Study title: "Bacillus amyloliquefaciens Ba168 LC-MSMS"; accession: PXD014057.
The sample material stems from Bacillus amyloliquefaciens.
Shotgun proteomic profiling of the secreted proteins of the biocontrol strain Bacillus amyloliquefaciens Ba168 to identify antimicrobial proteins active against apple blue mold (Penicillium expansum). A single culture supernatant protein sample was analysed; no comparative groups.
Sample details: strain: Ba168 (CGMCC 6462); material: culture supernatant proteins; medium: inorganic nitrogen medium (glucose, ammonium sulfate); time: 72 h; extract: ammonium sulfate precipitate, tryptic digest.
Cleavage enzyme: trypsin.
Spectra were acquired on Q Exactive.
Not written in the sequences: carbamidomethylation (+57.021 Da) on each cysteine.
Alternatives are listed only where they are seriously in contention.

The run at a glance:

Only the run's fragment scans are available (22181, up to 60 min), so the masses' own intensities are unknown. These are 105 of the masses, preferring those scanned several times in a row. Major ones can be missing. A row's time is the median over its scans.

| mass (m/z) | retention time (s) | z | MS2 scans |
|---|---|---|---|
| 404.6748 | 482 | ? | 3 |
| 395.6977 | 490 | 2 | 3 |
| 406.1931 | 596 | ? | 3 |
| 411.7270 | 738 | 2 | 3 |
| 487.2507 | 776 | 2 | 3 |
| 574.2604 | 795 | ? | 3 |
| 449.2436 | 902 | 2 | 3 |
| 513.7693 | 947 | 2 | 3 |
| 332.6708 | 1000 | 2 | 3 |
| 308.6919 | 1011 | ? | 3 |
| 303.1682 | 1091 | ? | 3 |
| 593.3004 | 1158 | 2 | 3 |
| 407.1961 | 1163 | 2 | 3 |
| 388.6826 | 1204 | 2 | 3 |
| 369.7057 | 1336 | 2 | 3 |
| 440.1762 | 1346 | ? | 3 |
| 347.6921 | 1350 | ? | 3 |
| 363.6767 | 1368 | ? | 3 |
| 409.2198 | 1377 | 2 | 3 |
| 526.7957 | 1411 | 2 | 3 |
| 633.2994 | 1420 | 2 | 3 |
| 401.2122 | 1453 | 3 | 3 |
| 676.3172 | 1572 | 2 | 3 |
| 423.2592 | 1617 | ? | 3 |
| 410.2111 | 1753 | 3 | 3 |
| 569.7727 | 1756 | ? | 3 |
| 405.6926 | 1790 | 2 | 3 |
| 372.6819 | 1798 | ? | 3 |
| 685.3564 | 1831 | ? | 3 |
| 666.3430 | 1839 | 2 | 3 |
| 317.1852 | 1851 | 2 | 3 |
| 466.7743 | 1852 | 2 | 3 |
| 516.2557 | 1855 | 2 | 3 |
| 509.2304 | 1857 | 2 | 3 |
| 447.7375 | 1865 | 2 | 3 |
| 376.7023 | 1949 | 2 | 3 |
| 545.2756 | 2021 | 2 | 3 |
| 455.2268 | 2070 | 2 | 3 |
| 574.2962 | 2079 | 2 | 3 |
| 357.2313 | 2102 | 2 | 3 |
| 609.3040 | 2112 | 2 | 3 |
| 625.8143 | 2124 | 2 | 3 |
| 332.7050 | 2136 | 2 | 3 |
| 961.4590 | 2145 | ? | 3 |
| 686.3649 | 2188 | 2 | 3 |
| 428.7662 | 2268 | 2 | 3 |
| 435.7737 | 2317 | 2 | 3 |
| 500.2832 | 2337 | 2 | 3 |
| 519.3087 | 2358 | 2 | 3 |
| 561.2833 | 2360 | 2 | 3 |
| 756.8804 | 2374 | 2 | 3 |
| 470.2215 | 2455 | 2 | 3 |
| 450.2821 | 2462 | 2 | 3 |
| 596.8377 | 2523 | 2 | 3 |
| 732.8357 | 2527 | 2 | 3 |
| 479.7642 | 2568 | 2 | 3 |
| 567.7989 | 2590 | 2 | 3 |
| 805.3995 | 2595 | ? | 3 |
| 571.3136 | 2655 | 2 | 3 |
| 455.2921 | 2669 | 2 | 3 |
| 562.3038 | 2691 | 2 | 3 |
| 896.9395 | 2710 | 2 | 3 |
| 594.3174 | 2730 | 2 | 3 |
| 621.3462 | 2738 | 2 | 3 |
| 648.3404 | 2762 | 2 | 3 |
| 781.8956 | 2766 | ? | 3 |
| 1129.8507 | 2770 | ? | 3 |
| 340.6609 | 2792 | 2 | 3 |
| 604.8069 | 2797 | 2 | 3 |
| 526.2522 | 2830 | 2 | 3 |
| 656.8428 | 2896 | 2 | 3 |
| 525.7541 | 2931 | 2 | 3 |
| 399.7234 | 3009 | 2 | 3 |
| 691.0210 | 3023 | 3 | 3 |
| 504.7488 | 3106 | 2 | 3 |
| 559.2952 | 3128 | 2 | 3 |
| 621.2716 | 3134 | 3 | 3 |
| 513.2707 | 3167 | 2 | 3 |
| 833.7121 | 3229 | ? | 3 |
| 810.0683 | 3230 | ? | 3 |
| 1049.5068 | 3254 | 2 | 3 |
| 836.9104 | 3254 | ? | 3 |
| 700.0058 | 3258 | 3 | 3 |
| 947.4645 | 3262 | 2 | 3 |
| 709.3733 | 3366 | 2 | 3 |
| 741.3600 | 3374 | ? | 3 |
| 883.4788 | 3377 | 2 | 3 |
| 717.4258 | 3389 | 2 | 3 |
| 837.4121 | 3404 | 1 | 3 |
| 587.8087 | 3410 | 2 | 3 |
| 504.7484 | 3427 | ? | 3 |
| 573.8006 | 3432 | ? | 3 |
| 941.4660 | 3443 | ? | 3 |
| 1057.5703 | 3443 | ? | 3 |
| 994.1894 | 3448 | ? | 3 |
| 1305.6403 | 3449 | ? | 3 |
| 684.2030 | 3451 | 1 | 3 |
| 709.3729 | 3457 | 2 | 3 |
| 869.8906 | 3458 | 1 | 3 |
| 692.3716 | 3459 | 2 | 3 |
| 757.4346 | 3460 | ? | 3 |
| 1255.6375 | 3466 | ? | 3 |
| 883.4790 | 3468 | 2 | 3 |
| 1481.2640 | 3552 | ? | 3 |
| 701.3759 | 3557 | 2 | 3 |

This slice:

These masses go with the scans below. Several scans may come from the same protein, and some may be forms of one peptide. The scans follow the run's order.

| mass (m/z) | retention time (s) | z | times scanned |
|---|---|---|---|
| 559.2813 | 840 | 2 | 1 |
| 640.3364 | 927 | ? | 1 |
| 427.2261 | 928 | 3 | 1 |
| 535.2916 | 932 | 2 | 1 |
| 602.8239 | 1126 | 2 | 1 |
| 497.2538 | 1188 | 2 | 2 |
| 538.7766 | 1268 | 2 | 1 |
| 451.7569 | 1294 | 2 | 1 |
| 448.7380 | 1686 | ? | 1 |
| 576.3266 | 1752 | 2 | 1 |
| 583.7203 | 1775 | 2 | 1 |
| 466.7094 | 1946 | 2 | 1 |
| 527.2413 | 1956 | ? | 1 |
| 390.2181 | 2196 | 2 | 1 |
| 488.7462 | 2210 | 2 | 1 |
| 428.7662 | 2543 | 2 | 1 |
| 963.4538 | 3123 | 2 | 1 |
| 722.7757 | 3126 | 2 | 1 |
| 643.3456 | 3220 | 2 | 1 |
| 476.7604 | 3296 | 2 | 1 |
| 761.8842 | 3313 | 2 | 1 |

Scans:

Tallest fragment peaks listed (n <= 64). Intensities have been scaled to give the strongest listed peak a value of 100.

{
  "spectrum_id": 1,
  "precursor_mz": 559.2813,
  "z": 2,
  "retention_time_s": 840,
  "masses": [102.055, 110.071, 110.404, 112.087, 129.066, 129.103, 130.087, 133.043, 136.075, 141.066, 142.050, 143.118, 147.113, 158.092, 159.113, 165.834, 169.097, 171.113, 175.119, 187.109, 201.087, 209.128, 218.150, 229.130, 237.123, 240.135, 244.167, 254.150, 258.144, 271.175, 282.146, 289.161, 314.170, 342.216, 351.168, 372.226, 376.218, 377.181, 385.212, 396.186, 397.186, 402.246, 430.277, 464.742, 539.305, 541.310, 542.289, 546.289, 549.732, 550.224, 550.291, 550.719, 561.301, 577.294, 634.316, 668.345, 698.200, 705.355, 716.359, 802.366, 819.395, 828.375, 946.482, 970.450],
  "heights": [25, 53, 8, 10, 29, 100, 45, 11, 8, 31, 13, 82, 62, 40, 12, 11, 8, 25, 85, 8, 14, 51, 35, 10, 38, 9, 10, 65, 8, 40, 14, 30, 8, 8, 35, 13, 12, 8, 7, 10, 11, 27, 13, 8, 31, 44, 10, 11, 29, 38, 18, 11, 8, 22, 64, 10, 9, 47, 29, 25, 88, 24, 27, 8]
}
Hits: no peptide assigned

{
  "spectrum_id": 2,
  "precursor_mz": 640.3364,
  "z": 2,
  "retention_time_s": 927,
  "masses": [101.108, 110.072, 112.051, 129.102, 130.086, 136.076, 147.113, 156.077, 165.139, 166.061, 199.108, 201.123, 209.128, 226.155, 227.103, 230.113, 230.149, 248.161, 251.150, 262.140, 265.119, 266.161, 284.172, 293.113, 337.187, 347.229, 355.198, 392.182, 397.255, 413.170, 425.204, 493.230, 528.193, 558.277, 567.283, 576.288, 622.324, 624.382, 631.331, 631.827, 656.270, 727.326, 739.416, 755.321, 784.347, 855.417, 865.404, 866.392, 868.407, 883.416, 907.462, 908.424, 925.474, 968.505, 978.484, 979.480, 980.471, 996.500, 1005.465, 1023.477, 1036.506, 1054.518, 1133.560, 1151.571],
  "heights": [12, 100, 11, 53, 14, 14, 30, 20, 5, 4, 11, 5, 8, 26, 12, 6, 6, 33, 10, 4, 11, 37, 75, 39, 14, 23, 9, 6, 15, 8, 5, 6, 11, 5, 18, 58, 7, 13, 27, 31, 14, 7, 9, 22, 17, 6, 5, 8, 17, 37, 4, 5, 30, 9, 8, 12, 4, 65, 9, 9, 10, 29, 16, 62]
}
Hits: {"KPEGEDQVIHK": "firm"}
Source protein: Cytochrome c oxidase assembly protein (BKP66_14590, A0AAP7N6M0)
Explained peaks: 147.113 is y(1), 284.172 is y(2), 397.255 is y(3), 624.382 is y(5), 739.416 is y(6), 925.474 is y(8), 1054.518 is y(9), 1151.571 is y(10), 576.288 is y(10)++, 226.155 is b(2), 355.198 is b(3), 784.347 is b(7), 883.416 is b(8), 996.500 is b(9), 1133.560 is b(10), 567.283 is b(10)++, 129.102 is y(1)-H2O, 130.086 is y(1)-NH3, 266.161 is y(2)-H2O, 907.462 is y(8)-H2O, 1036.506 is y(9)-H2O, 209.128 is b(2)-NH3, 337.187 is b(3)-H2O, 865.404 is b(8)-H2O, 866.392 is b(8)-NH3, 978.484 is b(9)-H2O, 979.480 is b(9)-NH3, 558.277 is b(10)-H2O++, 101.108 is a(1), 855.417 is a(8), 968.505 is a(9), 631.331 is prec-H2O++, 631.827 is prec-NH3++, 199.108 is internal PE-CO, 227.103 is internal PE, 251.150 is internal IH, 413.170 is internal PEGE, 528.193 is internal PEGED, 110.072 is immonium H

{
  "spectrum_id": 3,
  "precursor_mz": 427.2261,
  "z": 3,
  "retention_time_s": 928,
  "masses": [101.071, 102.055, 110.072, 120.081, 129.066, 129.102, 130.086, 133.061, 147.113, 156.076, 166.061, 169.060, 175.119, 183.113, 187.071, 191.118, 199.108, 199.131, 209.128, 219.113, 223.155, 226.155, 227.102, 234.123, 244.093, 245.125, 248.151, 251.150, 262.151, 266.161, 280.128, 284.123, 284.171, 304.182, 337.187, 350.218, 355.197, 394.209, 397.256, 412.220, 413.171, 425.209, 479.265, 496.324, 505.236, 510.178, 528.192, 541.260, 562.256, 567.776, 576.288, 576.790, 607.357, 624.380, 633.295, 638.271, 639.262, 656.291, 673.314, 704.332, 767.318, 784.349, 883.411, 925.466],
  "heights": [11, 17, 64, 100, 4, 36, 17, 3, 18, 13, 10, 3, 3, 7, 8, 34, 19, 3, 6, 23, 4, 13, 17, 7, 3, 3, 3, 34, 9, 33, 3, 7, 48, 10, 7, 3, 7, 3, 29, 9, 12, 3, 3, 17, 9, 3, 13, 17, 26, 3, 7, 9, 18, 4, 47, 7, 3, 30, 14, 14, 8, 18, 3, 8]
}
The same neutral mass as scan 2, at another charge and at about the same time. The peaks in common include that scan's b(7), b(8), y(1), y(2), y(3), y(5), y(8) and y(10)++.
Hits: {"KPEGEDQVIHK": "firm"}
Source protein: Cytochrome c oxidase assembly protein (BKP66_14590, A0AAP7N6M0)
Explained peaks: 147.113 is y(1), 284.171 is y(2), 397.256 is y(3), 199.131 is y(3)++, 496.324 is y(4), 624.380 is y(5), 925.466 is y(8), 576.288 is y(10)++, 226.155 is b(2), 355.197 is b(3), 412.220 is b(4), 541.260 is b(5), 656.291 is b(6), 784.349 is b(7), 883.411 is b(8), 129.102 is y(1)-H2O, 130.086 is y(1)-NH3, 266.161 is y(2)-H2O, 607.357 is y(5)-NH3, 304.182 is y(5)-NH3++, 567.776 is y(10)-NH3++, 209.128 is b(2)-NH3, 337.187 is b(3)-H2O, 394.209 is b(4)-H2O, 638.271 is b(6)-H2O, 639.262 is b(6)-NH3, 767.318 is b(7)-NH3, 284.123 is internal PEG, 350.218 is internal VIH, 528.192 is internal PEGED, 101.071 is immonium Q, 102.055 is immonium E, 110.072 is immonium H, 576.790 is y(10)++ isotope

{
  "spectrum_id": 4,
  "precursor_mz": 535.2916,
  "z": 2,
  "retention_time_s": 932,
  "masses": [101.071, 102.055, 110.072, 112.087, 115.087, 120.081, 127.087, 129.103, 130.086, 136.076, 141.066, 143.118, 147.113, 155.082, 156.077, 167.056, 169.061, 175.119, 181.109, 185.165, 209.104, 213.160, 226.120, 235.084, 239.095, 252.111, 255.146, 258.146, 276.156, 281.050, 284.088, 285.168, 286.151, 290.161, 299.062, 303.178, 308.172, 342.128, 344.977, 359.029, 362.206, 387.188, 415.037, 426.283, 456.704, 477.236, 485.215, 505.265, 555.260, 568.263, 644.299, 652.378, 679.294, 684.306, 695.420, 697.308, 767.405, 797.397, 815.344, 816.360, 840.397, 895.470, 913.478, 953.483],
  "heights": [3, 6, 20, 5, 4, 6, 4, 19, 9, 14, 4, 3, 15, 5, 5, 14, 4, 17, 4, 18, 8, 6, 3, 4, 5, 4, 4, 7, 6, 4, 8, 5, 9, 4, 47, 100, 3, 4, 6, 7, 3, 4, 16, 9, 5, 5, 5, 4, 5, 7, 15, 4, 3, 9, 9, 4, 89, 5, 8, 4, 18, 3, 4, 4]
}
Hits: {"VIGRPEDQR": "firm"}
Source protein: Large ribosomal subunit protein uL30 (rpmD, V5ISF5)
Explained peaks: 175.119 is y(1), 303.178 is y(2), 644.299 is y(5), 213.160 is b(2), 426.283 is b(4), 652.378 is b(6), 767.405 is b(7), 895.470 is b(8), 285.168 is y(2)-H2O, 286.151 is y(2)-NH3, 840.397 is y(7)-NH3, 953.483 is y(8)-NH3, 185.165 is a(2), 342.128 is internal PED, 101.071 is immonium Q, 102.055 is immonium E, 112.087 is immonium R-NH3

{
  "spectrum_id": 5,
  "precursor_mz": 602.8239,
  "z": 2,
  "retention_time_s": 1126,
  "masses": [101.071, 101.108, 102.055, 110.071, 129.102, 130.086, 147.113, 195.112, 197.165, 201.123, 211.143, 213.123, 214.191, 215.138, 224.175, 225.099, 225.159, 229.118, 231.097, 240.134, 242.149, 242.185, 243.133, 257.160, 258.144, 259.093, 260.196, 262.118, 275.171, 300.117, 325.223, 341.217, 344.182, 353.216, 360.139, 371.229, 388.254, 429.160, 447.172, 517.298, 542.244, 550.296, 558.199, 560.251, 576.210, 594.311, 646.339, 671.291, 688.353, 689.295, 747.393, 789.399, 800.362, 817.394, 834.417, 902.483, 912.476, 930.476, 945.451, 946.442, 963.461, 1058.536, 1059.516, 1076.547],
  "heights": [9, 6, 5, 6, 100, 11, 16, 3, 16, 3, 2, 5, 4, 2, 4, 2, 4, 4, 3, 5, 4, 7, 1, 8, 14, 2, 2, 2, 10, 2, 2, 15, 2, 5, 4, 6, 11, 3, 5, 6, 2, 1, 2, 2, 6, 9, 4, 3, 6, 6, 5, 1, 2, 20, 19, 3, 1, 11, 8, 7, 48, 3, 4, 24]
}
Hits: {"KIESTEELQK": "firm"}
Source protein: Thiol reductase thioredoxin (BKP66_10895, A0AAP7TA81)
Explained peaks: 147.113 is y(1), 275.171 is y(2), 388.254 is y(3), 517.298 is y(4), 646.339 is y(5), 747.393 is y(6), 834.417 is y(7), 963.461 is y(8), 1076.547 is y(9), 242.185 is b(2), 371.229 is b(3), 688.353 is b(6), 817.394 is b(7), 930.476 is b(8), 1058.536 is b(9), 129.102 is y(1)-H2O, 130.086 is y(1)-NH3, 257.160 is y(2)-H2O, 258.144 is y(2)-NH3, 945.451 is y(8)-H2O, 946.442 is y(8)-NH3, 1059.516 is y(9)-NH3, 224.175 is b(2)-H2O, 225.159 is b(2)-NH3, 353.216 is b(3)-H2O, 800.362 is b(7)-NH3, 912.476 is b(8)-H2O, 101.108 is a(1), 214.191 is a(2), 789.399 is a(7), 902.483 is a(8), 594.311 is prec-NH3++, 215.138 is internal IE-CO, 231.097 is internal TE, 242.149 is internal LQ, 243.133 is internal IE, 259.093 is internal EE, 360.139 is internal TEE, 447.172 is internal ESTE, 101.071 is immonium Q, 102.055 is immonium E

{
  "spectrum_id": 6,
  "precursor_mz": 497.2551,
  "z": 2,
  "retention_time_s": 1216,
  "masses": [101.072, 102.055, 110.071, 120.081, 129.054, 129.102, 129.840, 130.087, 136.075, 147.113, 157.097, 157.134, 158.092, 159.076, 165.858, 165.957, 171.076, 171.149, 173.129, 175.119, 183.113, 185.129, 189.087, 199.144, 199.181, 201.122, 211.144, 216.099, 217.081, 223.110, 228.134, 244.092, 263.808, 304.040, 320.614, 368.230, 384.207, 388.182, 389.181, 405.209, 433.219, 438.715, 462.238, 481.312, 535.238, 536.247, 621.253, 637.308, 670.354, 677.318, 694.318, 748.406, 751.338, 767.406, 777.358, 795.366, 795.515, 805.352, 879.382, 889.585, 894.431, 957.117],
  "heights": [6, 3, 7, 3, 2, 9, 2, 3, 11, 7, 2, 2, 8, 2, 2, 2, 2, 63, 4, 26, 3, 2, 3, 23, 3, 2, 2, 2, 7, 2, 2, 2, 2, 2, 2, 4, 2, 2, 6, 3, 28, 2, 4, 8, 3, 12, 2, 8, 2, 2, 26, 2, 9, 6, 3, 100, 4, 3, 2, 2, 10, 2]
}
Hits: {"VVTGTMTER": "firm"}
Source protein: Thiol-disulfide oxidoreductase ResA (resA, A0AAP4DGM7)
Explained peaks: 175.119 is y(1), 405.209 is y(3), 536.247 is y(4), 694.318 is y(6), 795.366 is y(7), 894.431 is y(8), 199.144 is b(2), 158.092 is y(1)-NH3, 388.182 is y(3)-NH3, 777.358 is y(7)-H2O, 389.181 is y(7)-H2O++, 438.715 is y(8)-H2O++, 171.149 is a(2), 159.076 is internal TG, 173.129 is internal VT-CO, 183.113 is internal VT-H2O, 201.122 is internal VT, 102.055 is immonium E

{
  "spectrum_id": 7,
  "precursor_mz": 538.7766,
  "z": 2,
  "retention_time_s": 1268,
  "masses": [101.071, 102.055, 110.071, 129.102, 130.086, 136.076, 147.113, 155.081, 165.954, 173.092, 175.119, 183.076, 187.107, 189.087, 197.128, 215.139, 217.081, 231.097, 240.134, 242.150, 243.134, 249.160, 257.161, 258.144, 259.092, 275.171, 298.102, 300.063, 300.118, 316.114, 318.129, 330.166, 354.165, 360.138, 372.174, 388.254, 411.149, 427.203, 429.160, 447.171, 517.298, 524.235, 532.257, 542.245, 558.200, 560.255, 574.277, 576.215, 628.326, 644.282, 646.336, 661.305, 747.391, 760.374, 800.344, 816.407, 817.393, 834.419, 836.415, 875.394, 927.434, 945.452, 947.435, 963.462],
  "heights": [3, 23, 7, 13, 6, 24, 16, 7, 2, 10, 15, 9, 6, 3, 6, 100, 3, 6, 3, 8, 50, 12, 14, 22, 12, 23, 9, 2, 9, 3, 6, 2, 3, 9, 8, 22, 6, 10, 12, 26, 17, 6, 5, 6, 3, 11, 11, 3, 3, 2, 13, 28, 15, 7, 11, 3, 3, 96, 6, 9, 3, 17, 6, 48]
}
Relative to scan 5, the neutral mass is about 128.09 Da lighter. Shared peaks include that scan's y(1), y(2), y(3), y(4), y(5), y(6), y(7) and y(8). Moved by the same mass: scan 5's b(3) to 243.134 (b(2) here), b(6) to 560.255 (b(5) here).
Hits: {"IESTEELQK": "firm"}
Source protein: Thiol reductase thioredoxin (BKP66_10895, A0AAP7TA81)
Explained peaks: 147.113 is y(1), 275.171 is y(2), 388.254 is y(3), 517.298 is y(4), 646.336 is y(5), 747.391 is y(6), 834.419 is y(7), 963.462 is y(8), 243.134 is b(2), 330.166 is b(3), 560.255 is b(5), 129.102 is y(1)-H2O, 130.086 is y(1)-NH3, 257.161 is y(2)-H2O, 258.144 is y(2)-NH3, 628.326 is y(5)-H2O, 816.407 is y(7)-H2O, 817.393 is y(7)-NH3, 945.452 is y(8)-H2O, 542.245 is b(5)-H2O, 215.139 is a(2), 532.257 is a(5), 189.087 is internal ST, 217.081 is internal ES, 231.097 is internal TE, 242.150 is internal LQ, 259.092 is internal EE, 300.118 is internal EST-H2O, 318.129 is internal EST, 354.165 is internal EEL-H2O, 360.138 is internal TEE, 372.174 is internal EEL, 447.171 is internal ESTE, 101.071 is immonium Q, 102.055 is immonium E
Probably mixed in: EADVSFHDR, 2+, precursor 538.24. Ions: 175.119 is y(1), 316.114 is b(3), 427.203 is y(3), 661.305 is y(5), 760.374 is y(6), 875.394 is y(7)

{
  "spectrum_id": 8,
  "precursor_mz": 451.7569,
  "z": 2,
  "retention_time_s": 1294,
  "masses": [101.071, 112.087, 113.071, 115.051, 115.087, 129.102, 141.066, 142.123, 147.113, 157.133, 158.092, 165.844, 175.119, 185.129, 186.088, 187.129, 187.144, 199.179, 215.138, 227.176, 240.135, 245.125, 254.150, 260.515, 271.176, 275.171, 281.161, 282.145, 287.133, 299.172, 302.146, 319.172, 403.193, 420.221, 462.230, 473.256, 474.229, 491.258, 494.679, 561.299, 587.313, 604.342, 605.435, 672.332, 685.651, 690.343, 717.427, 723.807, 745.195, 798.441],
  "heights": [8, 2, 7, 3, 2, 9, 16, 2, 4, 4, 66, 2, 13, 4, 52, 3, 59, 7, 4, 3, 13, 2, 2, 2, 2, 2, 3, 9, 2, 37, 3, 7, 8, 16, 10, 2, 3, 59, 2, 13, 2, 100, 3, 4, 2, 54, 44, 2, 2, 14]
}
Hits: {"NAIIATGSR": "good"}
Explained peaks: 175.119 is y(1), 319.172 is y(3), 420.221 is y(4), 491.258 is y(5), 604.342 is y(6), 717.427 is y(7), 186.088 is b(2), 299.172 is b(3), 245.125 is y(2)-NH3, 302.146 is y(3)-NH3, 403.193 is y(4)-NH3, 474.229 is y(5)-NH3, 587.313 is y(6)-NH3, 281.161 is b(3)-H2O, 282.145 is b(3)-NH3, 158.092 is a(2), 271.176 is a(3), 157.133 is internal AI-CO, 185.129 is internal AI, 199.179 is internal II-CO, 227.176 is internal II, 112.087 is immonium R-NH3

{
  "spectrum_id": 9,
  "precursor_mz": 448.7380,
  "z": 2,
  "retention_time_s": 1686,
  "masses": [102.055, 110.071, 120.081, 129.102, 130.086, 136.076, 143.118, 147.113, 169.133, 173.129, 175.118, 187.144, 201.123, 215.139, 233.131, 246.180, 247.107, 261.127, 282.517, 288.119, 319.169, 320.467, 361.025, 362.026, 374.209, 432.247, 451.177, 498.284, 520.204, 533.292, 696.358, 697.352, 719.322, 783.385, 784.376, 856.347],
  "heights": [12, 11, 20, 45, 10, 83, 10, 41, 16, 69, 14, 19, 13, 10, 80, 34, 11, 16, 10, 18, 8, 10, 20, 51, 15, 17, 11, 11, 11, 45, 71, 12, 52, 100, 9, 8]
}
Hits: {"ISYTDLGK": "good"}
Source protein: AsnC family transcriptional regulator (BKP66_07775, A0AAP7N7J9)
Explained peaks: 147.113 is y(1), 432.247 is y(4), 533.292 is y(5), 696.358 is y(6), 783.385 is y(7), 201.123 is b(2), 129.102 is y(1)-H2O, 130.086 is y(1)-NH3, 173.129 is a(2), 136.076 is immonium Y

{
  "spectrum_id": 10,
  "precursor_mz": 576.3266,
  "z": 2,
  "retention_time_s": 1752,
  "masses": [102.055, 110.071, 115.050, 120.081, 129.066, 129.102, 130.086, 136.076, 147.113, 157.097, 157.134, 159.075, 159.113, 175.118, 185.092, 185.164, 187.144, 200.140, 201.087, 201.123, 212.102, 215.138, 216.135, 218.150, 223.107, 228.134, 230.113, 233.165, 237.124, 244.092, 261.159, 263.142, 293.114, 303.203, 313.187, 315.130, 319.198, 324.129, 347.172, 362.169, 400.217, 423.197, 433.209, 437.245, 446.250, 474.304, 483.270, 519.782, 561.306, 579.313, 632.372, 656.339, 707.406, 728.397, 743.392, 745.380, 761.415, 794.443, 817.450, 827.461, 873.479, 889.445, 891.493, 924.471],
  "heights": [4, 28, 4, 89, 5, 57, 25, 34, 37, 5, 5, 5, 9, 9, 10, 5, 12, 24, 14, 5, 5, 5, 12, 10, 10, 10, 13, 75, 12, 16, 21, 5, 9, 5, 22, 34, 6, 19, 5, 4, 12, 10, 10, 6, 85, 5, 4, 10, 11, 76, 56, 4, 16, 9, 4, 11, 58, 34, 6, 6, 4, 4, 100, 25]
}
Hits: {"IFPSKPYTAK": "firm"}
Source protein: Large ribosomal subunit protein uL16 (rplP, A0A9Q3LIJ6)
Explained peaks: 147.113 is y(1), 218.150 is y(2), 319.198 is y(3), 579.313 is y(5), 707.406 is y(6), 794.443 is y(7), 891.493 is y(8), 446.250 is y(8)++, 519.782 is y(9)++, 261.159 is b(2), 129.102 is y(1)-H2O, 130.086 is y(1)-NH3, 200.140 is y(2)-H2O, 201.123 is y(2)-NH3, 561.306 is y(5)-H2O, 873.479 is y(8)-H2O, 437.245 is y(8)-H2O++, 233.165 is a(2), 157.097 is internal PS-CO, 185.092 is internal PS, 216.135 is internal SK, 313.187 is internal PSK, 362.169 is internal PYT, 433.209 is internal PYTA, 120.081 is immonium F, 136.076 is immonium Y

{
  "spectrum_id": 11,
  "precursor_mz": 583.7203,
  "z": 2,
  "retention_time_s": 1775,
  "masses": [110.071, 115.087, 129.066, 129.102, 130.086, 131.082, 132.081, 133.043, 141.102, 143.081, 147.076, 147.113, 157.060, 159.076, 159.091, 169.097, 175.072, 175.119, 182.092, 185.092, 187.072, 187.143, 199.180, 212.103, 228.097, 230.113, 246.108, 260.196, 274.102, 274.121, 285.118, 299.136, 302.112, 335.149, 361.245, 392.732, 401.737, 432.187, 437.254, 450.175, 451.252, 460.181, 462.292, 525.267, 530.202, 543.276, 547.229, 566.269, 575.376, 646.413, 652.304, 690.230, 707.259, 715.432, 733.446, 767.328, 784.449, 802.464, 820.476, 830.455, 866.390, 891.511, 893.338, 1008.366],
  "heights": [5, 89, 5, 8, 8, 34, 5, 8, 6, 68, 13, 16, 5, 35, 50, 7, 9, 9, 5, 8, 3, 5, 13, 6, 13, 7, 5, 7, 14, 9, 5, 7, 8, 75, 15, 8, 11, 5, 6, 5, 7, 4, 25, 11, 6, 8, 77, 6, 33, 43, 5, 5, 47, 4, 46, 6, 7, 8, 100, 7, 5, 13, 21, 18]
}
Hits: {"SADWCPDCR": "firm"}
Source protein: Thiol reductase thioredoxin (BKP66_10895, A0AAP7TA81)
Explained peaks: 175.119 is y(1), 335.149 is y(2), 450.175 is y(3), 547.229 is y(4), 274.121 is y(4)++, 707.259 is y(5), 893.338 is y(6), 1008.366 is y(7), 159.076 is b(2), 274.102 is b(3), 460.181 is b(4), 530.202 is y(4)-NH3, 690.230 is y(5)-NH3, 131.082 is a(2), 246.108 is a(3), 432.187 is a(4), 133.043 is immonium C(cam), 159.091 is immonium W

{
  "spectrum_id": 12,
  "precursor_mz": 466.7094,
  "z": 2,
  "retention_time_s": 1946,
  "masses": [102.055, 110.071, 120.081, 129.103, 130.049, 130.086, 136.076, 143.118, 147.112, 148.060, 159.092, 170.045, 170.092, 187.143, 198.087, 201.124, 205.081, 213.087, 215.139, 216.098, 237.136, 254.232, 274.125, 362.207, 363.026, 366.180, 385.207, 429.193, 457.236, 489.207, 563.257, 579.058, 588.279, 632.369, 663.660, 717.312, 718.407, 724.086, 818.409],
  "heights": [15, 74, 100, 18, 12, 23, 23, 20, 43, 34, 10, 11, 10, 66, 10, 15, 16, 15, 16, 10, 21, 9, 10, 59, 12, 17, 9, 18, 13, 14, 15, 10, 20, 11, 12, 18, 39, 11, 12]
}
Hits: {"GGTEVHFGE": "firm"}
Source protein: Large ribosomal subunit protein uL16 (rplP, A0A9Q3LIJ6)
Explained peaks: 148.060 is y(1), 205.081 is y(2), 489.207 is y(4), 588.279 is y(5), 717.312 is y(6), 216.098 is b(3), 130.049 is y(1)-H2O, 429.193 is y(8)-H2O++, 198.087 is b(3)-H2O, 563.257 is b(6)-H2O, 102.055 is immonium E, 110.071 is immonium H, 120.081 is immonium F

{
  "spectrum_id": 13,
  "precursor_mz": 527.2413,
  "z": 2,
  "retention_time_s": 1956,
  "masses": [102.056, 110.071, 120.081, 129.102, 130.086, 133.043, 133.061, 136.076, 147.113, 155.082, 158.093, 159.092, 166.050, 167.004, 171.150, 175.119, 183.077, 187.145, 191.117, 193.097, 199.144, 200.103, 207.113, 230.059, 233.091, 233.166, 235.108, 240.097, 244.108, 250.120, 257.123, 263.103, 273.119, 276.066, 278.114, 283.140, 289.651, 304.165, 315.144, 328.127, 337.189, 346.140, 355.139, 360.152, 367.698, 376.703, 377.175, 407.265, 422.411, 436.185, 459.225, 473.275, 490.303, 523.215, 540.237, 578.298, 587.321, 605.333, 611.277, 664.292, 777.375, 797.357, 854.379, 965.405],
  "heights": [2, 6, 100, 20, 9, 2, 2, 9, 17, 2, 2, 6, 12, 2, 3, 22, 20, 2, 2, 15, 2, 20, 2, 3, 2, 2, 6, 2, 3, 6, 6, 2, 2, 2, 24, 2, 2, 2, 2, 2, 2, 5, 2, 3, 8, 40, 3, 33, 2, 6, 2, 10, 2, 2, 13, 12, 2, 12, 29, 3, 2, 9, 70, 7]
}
Hits: {"AQGWAYSDR": "firm"}
Source protein: Phage portal protein (BKP66_03040, A0AAP7TCL4)
Explained peaks: 175.119 is y(1), 377.175 is y(3), 540.237 is y(4), 611.277 is y(5), 797.357 is y(6), 854.379 is y(7), 200.103 is b(2), 257.123 is b(3), 158.093 is y(1)-NH3, 273.119 is y(2)-NH3, 360.152 is y(3)-NH3, 523.215 is y(4)-NH3, 965.405 is y(8)-NH3, 183.077 is b(2)-NH3, 240.097 is b(3)-NH3, 315.144 is internal GWA, 136.076 is immonium Y, 159.092 is immonium W

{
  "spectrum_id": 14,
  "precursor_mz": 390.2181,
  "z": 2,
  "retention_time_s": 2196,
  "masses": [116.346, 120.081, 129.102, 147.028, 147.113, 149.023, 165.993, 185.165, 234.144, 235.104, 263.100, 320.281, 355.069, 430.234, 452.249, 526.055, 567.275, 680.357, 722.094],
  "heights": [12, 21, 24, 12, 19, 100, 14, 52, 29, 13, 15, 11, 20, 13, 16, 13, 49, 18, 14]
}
Hits: {"VLDFASK": "good"}
Source protein: Alpha/beta hydrolase (PV946_04785, A0A9Q3LDK7)
Explained peaks: 147.113 is y(1), 234.144 is y(2), 452.249 is y(4), 567.275 is y(5), 680.357 is y(6), 129.102 is y(1)-H2O, 185.165 is a(2), 263.100 is internal DF, 120.081 is immonium F

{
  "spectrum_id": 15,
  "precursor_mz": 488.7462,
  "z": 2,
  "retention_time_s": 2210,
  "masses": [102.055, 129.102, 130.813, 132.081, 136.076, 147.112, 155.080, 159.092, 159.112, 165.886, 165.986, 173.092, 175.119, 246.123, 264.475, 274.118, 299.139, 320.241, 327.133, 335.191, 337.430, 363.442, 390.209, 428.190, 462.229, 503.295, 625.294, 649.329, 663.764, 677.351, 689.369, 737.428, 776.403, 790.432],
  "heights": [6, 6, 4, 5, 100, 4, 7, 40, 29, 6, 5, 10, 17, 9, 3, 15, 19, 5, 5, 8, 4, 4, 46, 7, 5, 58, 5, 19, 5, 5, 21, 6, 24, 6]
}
Hits: {"EASWITNR": "firm"}
Source protein: Large ribosomal subunit protein uL16 (rplP, A0A9Q3LIJ6)
Explained peaks: 175.119 is y(1), 390.209 is y(3), 503.295 is y(4), 689.369 is y(5), 776.403 is y(6), 102.055 is a(1), 173.092 is a(2), 246.123 is internal SW-CO, 274.118 is internal SW, 159.092 is immonium W

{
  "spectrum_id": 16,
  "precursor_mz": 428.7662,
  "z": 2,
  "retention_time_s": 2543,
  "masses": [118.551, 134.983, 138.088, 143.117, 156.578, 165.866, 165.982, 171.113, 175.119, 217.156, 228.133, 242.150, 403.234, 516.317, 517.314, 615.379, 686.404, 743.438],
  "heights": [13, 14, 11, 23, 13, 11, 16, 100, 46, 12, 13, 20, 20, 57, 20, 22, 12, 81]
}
Hits: {"LGAVLIDR": "firm"}
Source protein: Phage portal protein (BKP66_03040, A0AAP7TCL4)
Explained peaks: 175.119 is y(1), 403.234 is y(3), 516.317 is y(4), 615.379 is y(5), 743.438 is y(7), 171.113 is b(2), 242.150 is b(3), 143.117 is a(2), 228.133 is internal GAV

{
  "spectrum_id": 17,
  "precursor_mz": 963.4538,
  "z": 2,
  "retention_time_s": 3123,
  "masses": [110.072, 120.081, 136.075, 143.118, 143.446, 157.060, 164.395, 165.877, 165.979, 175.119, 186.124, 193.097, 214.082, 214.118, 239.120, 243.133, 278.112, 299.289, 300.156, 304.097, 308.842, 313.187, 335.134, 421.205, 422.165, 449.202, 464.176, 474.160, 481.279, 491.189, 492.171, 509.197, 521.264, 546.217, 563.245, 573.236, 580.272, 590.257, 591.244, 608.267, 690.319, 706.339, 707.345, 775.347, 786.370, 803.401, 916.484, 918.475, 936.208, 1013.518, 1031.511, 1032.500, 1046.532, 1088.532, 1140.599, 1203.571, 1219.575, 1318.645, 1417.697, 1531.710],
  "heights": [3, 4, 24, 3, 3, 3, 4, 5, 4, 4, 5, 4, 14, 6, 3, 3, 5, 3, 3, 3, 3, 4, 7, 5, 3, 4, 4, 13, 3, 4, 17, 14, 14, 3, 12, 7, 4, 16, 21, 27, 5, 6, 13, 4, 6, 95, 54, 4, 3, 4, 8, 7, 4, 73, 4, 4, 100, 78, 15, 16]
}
Hits: {"SSGYNVVMGDLPGQGTSTR": "firm"}
Source protein: Alpha/beta hydrolase (PV946_04785, A0A9Q3LDK7)
Explained peaks: 175.119 is y(1), 521.264 is y(5), 706.339 is y(7), 803.401 is y(8), 916.484 is y(9), 1031.511 is y(10), 1088.532 is y(11), 1219.575 is y(12), 1318.645 is y(13), 1417.697 is y(14), 509.197 is b(5), 608.267 is b(6), 707.345 is b(7), 786.370 is y(8)-NH3, 157.060 is b(2)-H2O, 214.082 is b(3)-H2O, 491.189 is b(5)-H2O, 492.171 is b(5)-NH3, 590.257 is b(6)-H2O, 591.244 is b(6)-NH3, 690.319 is b(7)-NH3, 580.272 is a(6), 186.124 is internal NV-CO, 214.118 is internal NV, 278.112 is internal YN, 304.097 is internal MGD, 313.187 is internal NVV, 335.134 is internal GYN, 422.165 is internal SGYN, 136.075 is immonium Y

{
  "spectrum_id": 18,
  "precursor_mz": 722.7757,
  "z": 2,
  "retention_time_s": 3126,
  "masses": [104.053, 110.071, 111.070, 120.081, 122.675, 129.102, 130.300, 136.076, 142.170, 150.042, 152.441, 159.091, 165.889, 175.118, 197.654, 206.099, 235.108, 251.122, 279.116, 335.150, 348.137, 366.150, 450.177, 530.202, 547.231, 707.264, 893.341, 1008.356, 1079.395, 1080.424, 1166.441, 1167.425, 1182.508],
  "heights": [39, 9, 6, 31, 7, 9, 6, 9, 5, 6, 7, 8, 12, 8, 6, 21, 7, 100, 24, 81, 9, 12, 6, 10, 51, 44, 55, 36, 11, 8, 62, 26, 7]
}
Against scan 11, the neutral mass is about 278.11 Da heavier. Shared peaks include that scan's y(1), y(2), y(3), y(4), y(5), y(6) and y(7).
Hits: {"MFSADWCPDCR": "firm"}
Source protein: Thiol reductase thioredoxin (BKP66_10895, A0AAP7TA81)
Explained peaks: 175.118 is y(1), 335.150 is y(2), 450.177 is y(3), 547.231 is y(4), 707.264 is y(5), 893.341 is y(6), 1008.356 is y(7), 1079.395 is y(8), 1166.441 is y(9), 279.116 is b(2), 366.150 is b(3), 530.202 is y(4)-NH3, 348.137 is b(3)-H2O, 251.122 is a(2), 235.108 is internal FS, 104.053 is immonium M, 120.081 is immonium F, 159.091 is immonium W

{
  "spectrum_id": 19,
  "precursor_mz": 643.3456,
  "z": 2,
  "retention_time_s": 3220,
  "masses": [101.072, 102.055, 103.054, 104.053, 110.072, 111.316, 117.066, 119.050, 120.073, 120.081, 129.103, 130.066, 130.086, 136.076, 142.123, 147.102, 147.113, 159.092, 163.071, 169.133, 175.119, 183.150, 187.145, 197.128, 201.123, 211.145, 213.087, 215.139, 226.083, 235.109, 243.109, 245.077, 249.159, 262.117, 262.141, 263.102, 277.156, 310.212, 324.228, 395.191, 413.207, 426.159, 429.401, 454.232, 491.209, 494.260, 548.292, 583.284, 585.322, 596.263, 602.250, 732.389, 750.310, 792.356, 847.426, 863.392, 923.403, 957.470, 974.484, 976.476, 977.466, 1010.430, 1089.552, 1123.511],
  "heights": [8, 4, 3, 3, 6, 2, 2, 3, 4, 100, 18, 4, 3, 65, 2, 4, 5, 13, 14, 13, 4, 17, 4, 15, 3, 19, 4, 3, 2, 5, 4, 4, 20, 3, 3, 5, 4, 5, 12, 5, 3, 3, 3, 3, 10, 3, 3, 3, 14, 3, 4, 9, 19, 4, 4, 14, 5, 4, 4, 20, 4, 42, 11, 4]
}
Hits: {"VPLLLMQGGDDK": "firm"}
Source protein: Alpha/beta hydrolase (PV946_04785, A0A9Q3LDK7)
Explained peaks: 147.113 is y(1), 262.141 is y(2), 491.209 is y(5), 750.310 is y(7), 863.392 is y(8), 976.476 is y(9), 1089.552 is y(10), 197.128 is b(2), 310.212 is b(3), 129.103 is y(1)-H2O, 130.086 is y(1)-NH3, 169.133 is a(2), 243.109 is internal QGG, 324.228 is internal PLL, 101.072 is immonium Q, 104.053 is immonium M

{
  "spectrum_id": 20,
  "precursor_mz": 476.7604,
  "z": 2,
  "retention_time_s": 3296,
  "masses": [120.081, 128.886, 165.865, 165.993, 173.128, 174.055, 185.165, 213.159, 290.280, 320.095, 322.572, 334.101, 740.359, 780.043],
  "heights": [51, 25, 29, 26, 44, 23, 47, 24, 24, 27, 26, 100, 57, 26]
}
Hits: {"VIMYADKI": "speculative"}
Source protein: UvrABC system protein B (uvrB, Q659H3), if the peptide is right
Explained peaks: 740.359 is y(6), 213.159 is b(2), 185.165 is a(2)

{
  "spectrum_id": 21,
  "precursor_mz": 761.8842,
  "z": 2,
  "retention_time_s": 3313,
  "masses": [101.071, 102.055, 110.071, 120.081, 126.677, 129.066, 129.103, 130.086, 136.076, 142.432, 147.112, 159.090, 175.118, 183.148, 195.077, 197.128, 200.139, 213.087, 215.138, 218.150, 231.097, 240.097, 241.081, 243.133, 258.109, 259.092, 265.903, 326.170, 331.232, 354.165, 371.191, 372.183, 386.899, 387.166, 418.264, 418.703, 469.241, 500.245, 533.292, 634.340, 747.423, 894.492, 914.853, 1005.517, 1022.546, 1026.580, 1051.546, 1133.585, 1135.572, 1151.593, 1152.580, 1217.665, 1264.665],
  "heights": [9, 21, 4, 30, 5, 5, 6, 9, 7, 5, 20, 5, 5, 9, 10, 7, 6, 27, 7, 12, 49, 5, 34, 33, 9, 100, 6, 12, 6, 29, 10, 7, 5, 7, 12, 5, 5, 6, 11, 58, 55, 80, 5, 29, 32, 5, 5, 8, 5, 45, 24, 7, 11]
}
Hits: {"EEIEQFLTDSLAK": "firm"}
Source protein: Thiol reductase thioredoxin (BKP66_10895, A0AAP7TA81)
Explained peaks: 147.112 is y(1), 218.150 is y(2), 331.232 is y(3), 418.264 is y(4), 533.292 is y(5), 634.340 is y(6), 747.423 is y(7), 894.492 is y(8), 1022.546 is y(9), 1151.593 is y(10), 1264.665 is y(11), 259.092 is b(2), 129.103 is y(1)-H2O, 130.086 is y(1)-NH3, 200.139 is y(2)-H2O, 1005.517 is y(9)-NH3, 1133.585 is y(10)-H2O, 241.081 is b(2)-H2O, 354.165 is b(3)-H2O, 102.055 is a(1), 231.097 is a(2), 197.128 is internal LT-H2O, 215.138 is internal LT, 240.097 is internal EQ-H2O, 243.133 is internal EI, 258.109 is internal EQ, 371.191 is internal IEQ, 101.071 is immonium Q, 120.081 is immonium F

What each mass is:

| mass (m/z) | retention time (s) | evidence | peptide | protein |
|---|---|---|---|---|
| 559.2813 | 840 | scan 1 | not assigned | - |
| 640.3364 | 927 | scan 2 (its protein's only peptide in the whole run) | KPEGEDQVIHK | Cytochrome c oxidase assembly protein (A0AAP7N6M0) (rests on one peptide) |
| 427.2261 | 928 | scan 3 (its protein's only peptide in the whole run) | KPEGEDQVIHK | Cytochrome c oxidase assembly protein (A0AAP7N6M0) (rests on one peptide) |
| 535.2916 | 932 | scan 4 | VIGRPEDQR | rpmD |
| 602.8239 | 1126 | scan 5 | KIESTEELQK | Thiol reductase thioredoxin (A0AAP7TA81) |
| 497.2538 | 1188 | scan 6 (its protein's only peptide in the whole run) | VVTGTMTER | resA (rests on one peptide) |
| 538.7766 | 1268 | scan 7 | IESTEELQK | Thiol reductase thioredoxin (A0AAP7TA81) |
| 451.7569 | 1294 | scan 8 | NAIIATGSR | - |
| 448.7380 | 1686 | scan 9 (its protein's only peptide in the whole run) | ISYTDLGK | AsnC family transcriptional regulator (A0AAP7N7J9) (rests on one peptide) |
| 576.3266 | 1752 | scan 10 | IFPSKPYTAK | rplP |
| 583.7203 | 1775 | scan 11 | SADWCPDCR | Thiol reductase thioredoxin (A0AAP7TA81) |
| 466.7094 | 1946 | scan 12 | GGTEVHFGE | rplP |
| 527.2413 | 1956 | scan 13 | AQGWAYSDR | Phage portal protein (A0AAP7TCL4) |
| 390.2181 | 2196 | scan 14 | VLDFASK | Alpha/beta hydrolase (A0A9Q3LDK7) |
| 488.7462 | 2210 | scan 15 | EASWITNR | rplP |
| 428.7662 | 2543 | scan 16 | LGAVLIDR | Phage portal protein (A0AAP7TCL4) |
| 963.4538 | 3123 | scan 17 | SSGYNVVMGDLPGQGTSTR | Alpha/beta hydrolase (A0A9Q3LDK7) |
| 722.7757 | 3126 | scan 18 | MFSADWCPDCR | Thiol reductase thioredoxin (A0AAP7TA81) |
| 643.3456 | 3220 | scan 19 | VPLLLMQGGDDK | Alpha/beta hydrolase (A0A9Q3LDK7) |
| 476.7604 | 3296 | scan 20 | VIMYADKI (only a guess) | uvrB, if the peptide is right |
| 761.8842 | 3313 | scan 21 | EEIEQFLTDSLAK | Thiol reductase thioredoxin (A0AAP7TA81) |

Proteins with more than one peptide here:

- Scans 5, 7, 11, 18 and 21: 5 peptides of Thiol reductase thioredoxin (BKP66_10895, A0AAP7TA81). These scans cover residues 3-12, 22-32 and 94-106 of its 107 residues.
- Scans 10, 12 and 15: 3 peptides of Large ribosomal subunit protein uL16 (rplP, A0A9Q3LIJ6). These scans cover residues 23-31, 38-45 and 68-77 of its 144 residues.
- Scans 13 and 16: 2 peptides of Phage portal protein (BKP66_03040, A0AAP7TCL4). These scans cover residues 62-78 of its 253 residues.
- Scans 14, 17 and 19: 3 peptides of Alpha/beta hydrolase (PV946_04785, A0A9Q3LDK7). These scans cover residues 35-53, 125-131 and 196-207 of its 259 residues.